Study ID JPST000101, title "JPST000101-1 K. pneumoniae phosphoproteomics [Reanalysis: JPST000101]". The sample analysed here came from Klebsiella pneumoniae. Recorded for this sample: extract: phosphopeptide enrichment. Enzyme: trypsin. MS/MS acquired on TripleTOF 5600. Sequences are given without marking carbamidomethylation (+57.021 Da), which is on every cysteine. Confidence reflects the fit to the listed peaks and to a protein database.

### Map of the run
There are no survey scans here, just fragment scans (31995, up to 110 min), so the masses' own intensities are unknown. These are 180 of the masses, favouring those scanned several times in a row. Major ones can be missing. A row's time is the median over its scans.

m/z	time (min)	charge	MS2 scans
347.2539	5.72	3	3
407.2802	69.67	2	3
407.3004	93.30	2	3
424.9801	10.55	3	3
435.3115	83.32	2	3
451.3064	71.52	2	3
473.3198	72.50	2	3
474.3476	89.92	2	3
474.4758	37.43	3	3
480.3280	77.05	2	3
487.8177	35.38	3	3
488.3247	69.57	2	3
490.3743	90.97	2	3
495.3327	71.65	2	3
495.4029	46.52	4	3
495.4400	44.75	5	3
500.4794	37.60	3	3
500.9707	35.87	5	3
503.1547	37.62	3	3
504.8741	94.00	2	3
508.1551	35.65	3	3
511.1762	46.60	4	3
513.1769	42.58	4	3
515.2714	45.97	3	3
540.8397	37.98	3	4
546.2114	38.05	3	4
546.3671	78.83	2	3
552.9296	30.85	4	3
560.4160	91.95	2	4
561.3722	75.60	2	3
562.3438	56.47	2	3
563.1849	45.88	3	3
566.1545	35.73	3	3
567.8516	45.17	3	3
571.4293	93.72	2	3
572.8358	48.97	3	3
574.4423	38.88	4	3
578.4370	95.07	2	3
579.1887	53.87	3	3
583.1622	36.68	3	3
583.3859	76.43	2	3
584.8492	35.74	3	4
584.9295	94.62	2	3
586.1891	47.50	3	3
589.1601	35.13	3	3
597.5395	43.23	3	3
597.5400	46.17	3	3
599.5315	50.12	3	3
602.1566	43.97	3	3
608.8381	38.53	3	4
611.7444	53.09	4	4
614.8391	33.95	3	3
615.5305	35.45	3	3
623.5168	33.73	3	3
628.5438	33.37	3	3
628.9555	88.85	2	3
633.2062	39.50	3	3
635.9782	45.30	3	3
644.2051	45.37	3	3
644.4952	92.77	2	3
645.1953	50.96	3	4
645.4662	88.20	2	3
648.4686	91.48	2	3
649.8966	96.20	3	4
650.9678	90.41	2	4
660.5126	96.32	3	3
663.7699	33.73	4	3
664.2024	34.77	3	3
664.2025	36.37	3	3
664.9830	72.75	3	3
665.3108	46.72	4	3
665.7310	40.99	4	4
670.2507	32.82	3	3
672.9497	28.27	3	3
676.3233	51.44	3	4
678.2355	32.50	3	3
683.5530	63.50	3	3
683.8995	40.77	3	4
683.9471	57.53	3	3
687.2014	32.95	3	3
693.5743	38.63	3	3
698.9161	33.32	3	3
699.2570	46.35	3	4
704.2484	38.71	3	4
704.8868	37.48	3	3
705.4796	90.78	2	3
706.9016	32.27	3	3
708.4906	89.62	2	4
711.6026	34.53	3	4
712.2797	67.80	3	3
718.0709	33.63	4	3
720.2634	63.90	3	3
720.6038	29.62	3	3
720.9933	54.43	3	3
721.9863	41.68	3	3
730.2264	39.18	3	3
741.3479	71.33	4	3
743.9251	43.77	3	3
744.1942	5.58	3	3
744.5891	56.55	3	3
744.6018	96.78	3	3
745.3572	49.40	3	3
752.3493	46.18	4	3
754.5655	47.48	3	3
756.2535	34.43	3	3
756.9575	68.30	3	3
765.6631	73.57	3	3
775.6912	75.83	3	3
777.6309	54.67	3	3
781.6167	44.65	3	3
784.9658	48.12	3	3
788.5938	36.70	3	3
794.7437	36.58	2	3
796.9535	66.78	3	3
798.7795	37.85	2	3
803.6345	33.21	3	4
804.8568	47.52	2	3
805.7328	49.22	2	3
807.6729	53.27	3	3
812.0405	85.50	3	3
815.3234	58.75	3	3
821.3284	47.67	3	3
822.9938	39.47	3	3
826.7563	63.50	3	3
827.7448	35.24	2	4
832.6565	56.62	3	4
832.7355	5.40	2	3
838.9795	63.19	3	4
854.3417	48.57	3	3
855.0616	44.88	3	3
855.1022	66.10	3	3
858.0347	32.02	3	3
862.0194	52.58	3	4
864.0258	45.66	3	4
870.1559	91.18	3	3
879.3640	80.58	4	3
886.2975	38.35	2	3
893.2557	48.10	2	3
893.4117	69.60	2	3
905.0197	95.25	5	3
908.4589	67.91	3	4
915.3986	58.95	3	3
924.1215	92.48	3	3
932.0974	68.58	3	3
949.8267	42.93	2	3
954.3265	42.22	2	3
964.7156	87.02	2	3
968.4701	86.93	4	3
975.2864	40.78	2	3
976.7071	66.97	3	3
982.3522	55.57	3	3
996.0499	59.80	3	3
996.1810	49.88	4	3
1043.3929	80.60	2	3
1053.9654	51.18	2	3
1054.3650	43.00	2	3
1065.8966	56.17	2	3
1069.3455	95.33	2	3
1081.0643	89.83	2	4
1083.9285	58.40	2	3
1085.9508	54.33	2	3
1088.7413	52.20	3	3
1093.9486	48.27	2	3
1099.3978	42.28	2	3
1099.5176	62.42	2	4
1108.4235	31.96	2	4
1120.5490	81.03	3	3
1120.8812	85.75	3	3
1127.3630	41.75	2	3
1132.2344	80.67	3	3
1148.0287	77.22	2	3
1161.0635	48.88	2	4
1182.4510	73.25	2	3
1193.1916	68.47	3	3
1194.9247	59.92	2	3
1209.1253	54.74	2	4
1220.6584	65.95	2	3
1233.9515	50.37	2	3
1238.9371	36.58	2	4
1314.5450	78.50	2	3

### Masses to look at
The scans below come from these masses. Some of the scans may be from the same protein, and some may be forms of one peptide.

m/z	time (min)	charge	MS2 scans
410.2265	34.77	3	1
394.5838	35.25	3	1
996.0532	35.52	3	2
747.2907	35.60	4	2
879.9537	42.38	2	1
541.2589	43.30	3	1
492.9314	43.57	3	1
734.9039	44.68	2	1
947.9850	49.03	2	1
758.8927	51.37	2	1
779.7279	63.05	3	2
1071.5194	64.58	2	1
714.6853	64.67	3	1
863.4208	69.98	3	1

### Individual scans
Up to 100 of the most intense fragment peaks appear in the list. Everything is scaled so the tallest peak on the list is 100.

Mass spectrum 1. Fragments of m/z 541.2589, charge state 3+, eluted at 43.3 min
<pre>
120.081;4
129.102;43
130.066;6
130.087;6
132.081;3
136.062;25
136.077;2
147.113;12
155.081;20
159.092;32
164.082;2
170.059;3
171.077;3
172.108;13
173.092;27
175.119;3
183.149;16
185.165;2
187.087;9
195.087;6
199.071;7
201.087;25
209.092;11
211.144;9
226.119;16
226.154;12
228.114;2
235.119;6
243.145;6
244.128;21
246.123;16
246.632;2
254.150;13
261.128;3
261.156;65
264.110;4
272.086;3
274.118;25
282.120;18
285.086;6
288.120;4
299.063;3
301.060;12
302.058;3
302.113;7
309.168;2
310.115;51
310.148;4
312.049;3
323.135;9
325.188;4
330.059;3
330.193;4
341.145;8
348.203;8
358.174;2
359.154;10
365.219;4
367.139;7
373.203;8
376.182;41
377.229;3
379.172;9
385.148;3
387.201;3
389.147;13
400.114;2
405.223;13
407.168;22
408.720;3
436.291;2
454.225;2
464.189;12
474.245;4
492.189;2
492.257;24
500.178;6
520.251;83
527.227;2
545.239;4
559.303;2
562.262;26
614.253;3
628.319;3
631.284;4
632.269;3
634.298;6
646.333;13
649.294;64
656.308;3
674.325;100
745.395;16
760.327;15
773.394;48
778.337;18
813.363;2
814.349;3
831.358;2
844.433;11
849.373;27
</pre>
Assigned peaks:
- y(1), 147.113
- y(2), 261.156
- y(3), 376.182
- y(4), 562.262
- y(5), 649.294
- y(6), 778.337
- y(7), 849.373
- b(3), 310.115
- b(4), 407.168
- b(5), 520.251
- b(7), 674.325
- b(8), 773.394
- b(8)^2+, 387.201
- b(9), 844.433
- y(1)-18, 129.102
- y(1)-17, 130.087
- y(2)-18, 243.145
- y(2)-17, 244.128
- y(3)-18, 358.174
- y(3)-17, 359.154
- y(4)-17, 545.239
- y(5)-18, 631.284
- y(5)-17, 632.269
- y(6)-18, 760.327
- y(7)-18, 831.358
- b(7)-18, 656.308
- a(3), 282.120
- a(4), 379.172
- a(5), 492.257
- a(7), 646.333
- a(8), 745.395
- int(PG), 155.081
- int(AE-28), 173.092
- int(PI-28), 183.149
- int(GH), 195.087
- int(AE), 201.087
- int(PI), 211.144
- int(HP), 235.119
- int(SW-28), 246.123
- int(PGV), 254.150
- int(SW), 274.118
- int(AES), 288.120
- int(WD), 302.113
- int(PGVA), 325.188
- int(HPI), 348.203
- int(PIPG), 365.219
- int(SWD), 389.147
- int(GHPI), 405.223
- Imm-W, 159.092
Best match: DGHPIPGVAESWDNK (high)

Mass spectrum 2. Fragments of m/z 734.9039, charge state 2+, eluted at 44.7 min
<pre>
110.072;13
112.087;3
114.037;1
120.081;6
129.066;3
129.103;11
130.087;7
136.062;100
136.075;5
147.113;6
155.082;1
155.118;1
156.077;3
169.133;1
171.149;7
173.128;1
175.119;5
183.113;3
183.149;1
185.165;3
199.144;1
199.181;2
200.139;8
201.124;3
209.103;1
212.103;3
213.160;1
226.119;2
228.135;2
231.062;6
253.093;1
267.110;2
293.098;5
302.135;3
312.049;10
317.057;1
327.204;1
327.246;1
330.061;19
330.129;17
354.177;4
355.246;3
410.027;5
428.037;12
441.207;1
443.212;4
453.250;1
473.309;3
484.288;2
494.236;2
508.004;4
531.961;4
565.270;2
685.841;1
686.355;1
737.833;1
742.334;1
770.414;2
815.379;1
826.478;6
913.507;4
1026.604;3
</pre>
Assigned peaks:
- y(1), 147.113
- y(4), 473.309
- y(7), 826.478
- y(8), 913.507
- y(9), 1026.604
- b(2), 231.062
- b(3), 330.129
- b(4), 443.212
- y(1)-18, 129.103
- y(1)-17, 130.087
- a(3), 302.135
Best match: DDVILSPQQVQVK (high)

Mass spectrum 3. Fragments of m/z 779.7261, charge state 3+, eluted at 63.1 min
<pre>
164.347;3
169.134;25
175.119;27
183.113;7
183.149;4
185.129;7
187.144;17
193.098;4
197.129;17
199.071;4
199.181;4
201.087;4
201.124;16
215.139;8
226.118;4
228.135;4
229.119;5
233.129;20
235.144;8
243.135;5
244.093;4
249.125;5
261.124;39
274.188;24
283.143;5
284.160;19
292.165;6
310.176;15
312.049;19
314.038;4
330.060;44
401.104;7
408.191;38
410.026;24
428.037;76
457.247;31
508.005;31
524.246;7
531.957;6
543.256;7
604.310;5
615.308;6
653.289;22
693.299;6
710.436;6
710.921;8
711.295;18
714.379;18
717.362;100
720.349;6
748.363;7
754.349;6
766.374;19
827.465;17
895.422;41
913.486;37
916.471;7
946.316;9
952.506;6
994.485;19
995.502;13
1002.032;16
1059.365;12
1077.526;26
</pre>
Assigned peaks:
- y(2), 310.176
- y(3), 457.247
- y(5), 717.362
- y(7), 913.486
- b(2), 185.129
- b(6), 653.289
- b(7), 766.374
- b(8), 895.422
- b(9), 994.485
- y(2)-18, 292.165
- b(7)-18, 748.363
- b(10)-18, 1077.526
- int(PYF), 408.191
- int(PVPYF), 604.310
Best match: AIDDHTLEVTLSEPVPYFYK (fairly high)

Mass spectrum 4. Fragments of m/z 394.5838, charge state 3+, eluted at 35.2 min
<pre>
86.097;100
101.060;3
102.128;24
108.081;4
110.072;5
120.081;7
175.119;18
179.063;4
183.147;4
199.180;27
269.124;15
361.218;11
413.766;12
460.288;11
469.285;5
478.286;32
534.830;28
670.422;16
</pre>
Assigned peaks:
- y(1), 175.119
- y(3), 361.218
- y(4), 460.288
- y(6), 670.422
- y(7)^2+, 413.766
- y(8)^2+, 478.286
- y(9)^2+, 534.830
- y(8)-18^2+, 469.285
- a(2), 199.180
- Imm-L/I, 86.097
Best match: LIERPIVVSR (high)

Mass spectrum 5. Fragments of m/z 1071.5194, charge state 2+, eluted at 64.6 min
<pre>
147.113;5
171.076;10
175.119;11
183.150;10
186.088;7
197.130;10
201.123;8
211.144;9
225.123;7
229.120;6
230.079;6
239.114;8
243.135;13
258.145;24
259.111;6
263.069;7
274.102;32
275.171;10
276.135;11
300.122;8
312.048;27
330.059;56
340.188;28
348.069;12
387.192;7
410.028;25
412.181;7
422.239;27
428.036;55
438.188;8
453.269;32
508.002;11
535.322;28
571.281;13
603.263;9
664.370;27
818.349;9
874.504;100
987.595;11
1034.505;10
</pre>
Assigned peaks:
- y(1), 147.113
- y(2), 275.171
- y(3), 422.239
- y(4), 535.322
- y(5), 664.370
- y(7), 874.504
- y(8), 987.595
- b(3), 274.102
- b(4), 387.192
- y(2)-17, 258.145
- int(PIE), 340.188
- int(LPIE), 453.269
Best match: SGELDM(ox)TYNQLPIELFQK (fairly high)

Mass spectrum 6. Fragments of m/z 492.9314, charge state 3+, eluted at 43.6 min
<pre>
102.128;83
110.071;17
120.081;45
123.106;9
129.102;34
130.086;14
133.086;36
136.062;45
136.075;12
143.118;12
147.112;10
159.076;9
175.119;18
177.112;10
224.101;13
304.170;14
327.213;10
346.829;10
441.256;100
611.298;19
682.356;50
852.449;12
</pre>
Assigned peaks:
- y(1), 147.112
- y(5), 611.298
- y(8), 852.449
- b(3), 327.213
- b(4), 441.256
- b(7), 682.356
- y(1)-18, 129.102
- y(1)-17, 130.086
- b(6)-18^2+, 304.170
- Imm-F, 120.081
Best match: RGINPSGLATSFEK (fairly high)

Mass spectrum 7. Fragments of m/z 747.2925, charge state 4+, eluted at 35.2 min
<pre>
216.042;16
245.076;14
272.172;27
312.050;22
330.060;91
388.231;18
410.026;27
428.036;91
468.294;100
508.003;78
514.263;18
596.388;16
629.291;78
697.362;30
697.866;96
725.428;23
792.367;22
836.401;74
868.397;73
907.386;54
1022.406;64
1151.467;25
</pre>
Assigned peaks:
- y(2), 272.172
- y(4), 468.294
- y(5), 596.388
- y(6), 725.428
- b(4), 514.263
- b(5), 629.291
- b(6), 792.367
- b(7), 907.386
- b(8), 1022.406
- b(9), 1151.467
- int(ED), 245.076
- Imm-Y(ph), 216.042
Best match: VREEDYDDEYDDDDY(ph)EDEKPVPR (low); or VREEDYDDEY(ph)DDDDYEDEKPVPR (very low)

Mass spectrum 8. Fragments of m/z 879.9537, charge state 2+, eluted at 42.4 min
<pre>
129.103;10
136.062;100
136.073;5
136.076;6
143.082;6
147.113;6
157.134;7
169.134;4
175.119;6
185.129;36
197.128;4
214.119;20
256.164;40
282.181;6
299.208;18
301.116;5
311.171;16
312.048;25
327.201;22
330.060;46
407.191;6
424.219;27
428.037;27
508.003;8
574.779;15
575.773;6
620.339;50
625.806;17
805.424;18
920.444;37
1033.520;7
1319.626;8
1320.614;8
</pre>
Assigned peaks:
- y(1), 147.113
- y(3), 424.219
- y(5), 620.339
- y(7), 805.424
- y(8), 920.444
- y(9), 1033.520
- y(12), 1319.626
- b(2), 185.129
- b(3), 256.164
- b(4), 327.201
- y(1)-18, 129.103
- y(3)-17, 407.191
- a(2), 157.134
- a(4), 299.208
- int(AA), 143.082
- int(PV-28), 169.134
- int(PV), 197.128
- int(VN), 214.119
- int(N(deam)GQ), 301.116
- int(PVN), 311.171
- Imm-Y, 136.076
Best match: IAAALGDNIN(deam)GQPVNYK (high)

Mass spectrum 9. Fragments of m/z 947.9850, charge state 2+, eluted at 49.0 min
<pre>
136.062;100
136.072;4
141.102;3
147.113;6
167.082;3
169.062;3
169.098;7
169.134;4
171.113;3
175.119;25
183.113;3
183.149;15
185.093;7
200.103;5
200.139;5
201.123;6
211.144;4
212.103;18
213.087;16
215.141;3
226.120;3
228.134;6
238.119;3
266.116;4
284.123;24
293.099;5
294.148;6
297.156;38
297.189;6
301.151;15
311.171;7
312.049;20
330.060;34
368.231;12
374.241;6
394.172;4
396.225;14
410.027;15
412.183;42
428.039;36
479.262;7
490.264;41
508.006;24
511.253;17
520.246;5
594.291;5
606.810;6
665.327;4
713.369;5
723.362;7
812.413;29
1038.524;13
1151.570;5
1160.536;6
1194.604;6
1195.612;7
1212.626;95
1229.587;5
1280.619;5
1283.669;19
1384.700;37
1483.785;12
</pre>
Assigned peaks:
- y(1), 175.119
- y(4), 490.264
- y(11), 1212.626
- y(11)^2+, 606.810
- y(12), 1283.669
- y(13), 1384.700
- y(14), 1483.785
- b(2), 213.087
- b(3), 284.123
- b(4), 412.183
- b(5), 511.253
- y(11)-18, 1194.604
- y(11)-17, 1195.612
- b(3)-18, 266.116
- b(4)-18, 394.172
- b(6)-18, 594.291
- b(7)-18, 665.327
- a(2), 185.093
- int(PA-28), 141.102
- int(PA), 169.098
- int(VT-18), 183.113
- int(AQ), 200.103
- int(QV-28), 200.139
- int(VT), 201.123
- int(TL), 215.141
- int(PQ), 226.120
- int(QV), 228.134
- int(PAQ), 297.156
- int(PAQV), 396.225
Best match: DPAQVTAPPQTLADSLDR (fairly high)

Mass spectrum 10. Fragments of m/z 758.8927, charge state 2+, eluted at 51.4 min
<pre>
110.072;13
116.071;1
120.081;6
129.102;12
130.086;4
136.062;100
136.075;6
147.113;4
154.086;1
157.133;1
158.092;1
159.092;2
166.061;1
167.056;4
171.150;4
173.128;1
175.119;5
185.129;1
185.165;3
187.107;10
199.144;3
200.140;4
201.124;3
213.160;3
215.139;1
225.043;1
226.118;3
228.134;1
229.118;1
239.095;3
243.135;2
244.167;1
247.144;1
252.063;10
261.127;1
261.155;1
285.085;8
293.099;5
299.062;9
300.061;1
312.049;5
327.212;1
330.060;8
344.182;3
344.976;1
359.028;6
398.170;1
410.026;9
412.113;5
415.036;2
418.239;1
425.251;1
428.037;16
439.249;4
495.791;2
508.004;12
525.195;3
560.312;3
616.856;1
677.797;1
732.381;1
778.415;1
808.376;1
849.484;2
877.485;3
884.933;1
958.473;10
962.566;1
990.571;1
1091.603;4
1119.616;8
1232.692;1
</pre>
Assigned peaks:
- y(2), 285.085
- y(3), 398.170
- b(3), 327.212
- b(7), 778.415
- b(8), 877.485
- b(8)^2+, 439.249
- b(9), 990.571
- b(9)^2+, 495.791
- b(10), 1119.616
- b(10)^2+, 560.312
- b(11), 1232.692
- b(11)^2+, 616.856
- y(2)-98, 187.107
Best match: IGRPPEQVLEIVS(ph) (fairly high)

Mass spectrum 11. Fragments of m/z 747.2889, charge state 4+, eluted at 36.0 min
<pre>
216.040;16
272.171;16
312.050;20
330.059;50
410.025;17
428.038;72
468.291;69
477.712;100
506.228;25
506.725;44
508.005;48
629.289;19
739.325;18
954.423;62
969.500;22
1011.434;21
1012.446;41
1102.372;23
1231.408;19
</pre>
Assigned peaks:
- y(2), 272.171
- y(4), 468.291
- y(8), 969.500
- y(12)^2+, 739.325
- b(5), 629.289
- b(8), 1102.372
- b(9), 1231.408
- Imm-Y(ph), 216.040
Best match: VREEDY(ph)DDEYDDDDYEDEKPVPR (fairly high)

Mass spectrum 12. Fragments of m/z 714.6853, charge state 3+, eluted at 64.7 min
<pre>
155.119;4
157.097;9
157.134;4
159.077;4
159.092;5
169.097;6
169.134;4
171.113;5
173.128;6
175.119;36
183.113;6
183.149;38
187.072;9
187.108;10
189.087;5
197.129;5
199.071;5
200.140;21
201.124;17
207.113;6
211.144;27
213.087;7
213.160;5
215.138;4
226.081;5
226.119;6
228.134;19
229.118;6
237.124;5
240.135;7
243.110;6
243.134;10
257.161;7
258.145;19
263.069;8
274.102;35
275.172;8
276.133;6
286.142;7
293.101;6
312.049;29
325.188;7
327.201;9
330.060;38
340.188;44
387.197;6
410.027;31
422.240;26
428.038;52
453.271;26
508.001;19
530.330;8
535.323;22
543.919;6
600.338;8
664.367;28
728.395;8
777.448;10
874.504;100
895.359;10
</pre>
Same neutral mass as scan 5, in a different charge state and at about the same time. The peaks in common include that scan's b(3), y(2), y(3), y(4), y(5) and y(7).
Assigned peaks:
- y(2), 275.172
- y(3), 422.240
- y(4), 535.323
- y(5), 664.367
- y(6), 777.448
- y(7), 874.504
- b(3), 274.102
- y(2)-18, 257.161
- y(2)-17, 258.145
- b(8)-18, 895.359
- int(PIE), 340.188
- int(LPIE), 453.271
- int(PIELF), 600.338
- int(PIELFQ), 728.395
Best match: SGELDM(ox)TYNQLPIELFQK (fairly high)

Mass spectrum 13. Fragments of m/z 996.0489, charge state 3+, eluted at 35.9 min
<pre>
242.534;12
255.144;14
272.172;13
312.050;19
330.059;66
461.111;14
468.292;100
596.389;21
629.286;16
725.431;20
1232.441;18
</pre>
Assigned peaks:
- y(2), 272.172
- y(4), 468.292
- y(5), 596.389
- y(6), 725.431
- b(5), 629.286
- y(2)-17, 255.144
Best match: VREEDYDDEY(ph)DDDDYEDEKPVPR (very low); or VREEDYDDEYDDDDY(ph)EDEKPVPR (very low); or VREEDY(ph)DDEYDDDDYEDEKPVPR (very low)

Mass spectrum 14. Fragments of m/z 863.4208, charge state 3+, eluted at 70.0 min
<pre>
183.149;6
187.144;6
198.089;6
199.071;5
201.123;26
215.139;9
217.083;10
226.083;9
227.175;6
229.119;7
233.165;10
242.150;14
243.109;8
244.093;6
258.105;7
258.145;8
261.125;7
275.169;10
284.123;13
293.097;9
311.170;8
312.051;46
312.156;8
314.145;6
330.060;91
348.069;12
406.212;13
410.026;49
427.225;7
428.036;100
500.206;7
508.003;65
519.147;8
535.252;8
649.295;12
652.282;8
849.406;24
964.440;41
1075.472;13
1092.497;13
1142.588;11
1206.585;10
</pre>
Assigned peaks:
- y(3), 275.169
- y(4), 406.212
- y(5), 535.252
- y(6), 649.295
- y(8), 849.406
- y(9), 964.440
- y(10), 1092.497
- b(3), 244.093
- b(5), 500.206
- y(2)-17, 201.123
- y(3)-17, 258.145
- y(10)-17, 1075.472
- b(3)-18, 226.083
- int(GQQ), 314.145
- int(GQQL), 427.225
Best match: ADGQQLVNQAMGGILQDSINEMGAK (fairly high)

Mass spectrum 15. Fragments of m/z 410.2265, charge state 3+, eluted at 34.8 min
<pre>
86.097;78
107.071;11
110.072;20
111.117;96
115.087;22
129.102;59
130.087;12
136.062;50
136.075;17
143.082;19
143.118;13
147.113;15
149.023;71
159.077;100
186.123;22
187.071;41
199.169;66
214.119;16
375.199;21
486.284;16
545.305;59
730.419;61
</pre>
Assigned peaks:
- y(3), 375.199
- y(5), 545.305
- y(7), 730.419
- y(10)^2+, 486.284
- b(2), 187.071
- a(2), 159.077
- int(AAA), 214.119
Best match: DAAAAVGKAVAER (fairly high)

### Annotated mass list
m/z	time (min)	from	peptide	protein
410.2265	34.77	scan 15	DAAAAVGKAVAER	rplR
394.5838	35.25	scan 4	LIERPIVVSR	yfgD
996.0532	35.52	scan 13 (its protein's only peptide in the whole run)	VREEDYDDEY(ph)DDDDYEDEKPVPR (only a guess)	mrcB, if the peptide is right (rests on one peptide)
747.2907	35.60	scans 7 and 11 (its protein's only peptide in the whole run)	VREEDY(ph)DDEYDDDDYEDEKPVPR	mrcB (rests on one peptide)
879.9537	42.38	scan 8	IAAALGDNIN(deam)GQPVNYK	M48 family metallopeptidase (A0A7X1HUX4)
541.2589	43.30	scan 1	DGHPIPGVAESWDNK	oppA
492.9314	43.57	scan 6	RGINPSGLATSFEK	M48 family metallopeptidase (A0A7X1HUX4)
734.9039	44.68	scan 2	DDVILSPQQVQVK	DUF2884 domain-containing protein (A0A1V7Q647)
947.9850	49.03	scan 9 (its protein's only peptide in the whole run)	DPAQVTAPPQTLADSLDR	Uncharacterized protein (A0A9Q6A3K2) (rests on one peptide)
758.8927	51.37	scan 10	IGRPPEQVLEIVS(ph)	yfgD
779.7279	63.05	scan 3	AIDDHTLEVTLSEPVPYFYK	oppA
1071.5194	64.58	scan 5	SGELDM(ox)TYNQLPIELFQK	oppA
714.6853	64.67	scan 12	SGELDM(ox)TYNQLPIELFQK	oppA
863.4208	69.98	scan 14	ADGQQLVNQAMGGILQDSINEMGAK	DUF2884 domain-containing protein (A0A1V7Q647)

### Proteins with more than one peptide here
- Scans 1, 3, 5 and 12: 3 peptides of Periplasmic oligopeptide-binding protein OppA (oppA, A0A081LW21). These scans cover residues 80-94, 165-184 and 265-282 of its 544 residues.
- Scans 2 and 14: 2 peptides of DUF2884 domain-containing protein (B6I68_27075, A0A1V7Q647). These scans cover residues 30-42 and 154-178 of its 239 residues.
- Scans 4 and 10: 2 peptides of Arsenate reductase (yfgD, A0ABD7NNQ5). These scans cover residues 93-102 and 107-119 of its 119 residues.
- Scans 6 and 8: 2 peptides of M48 family metallopeptidase (H7U16_24945, A0A7X1HUX4). These scans cover residues 76-92 and 203-216 of its 252 residues.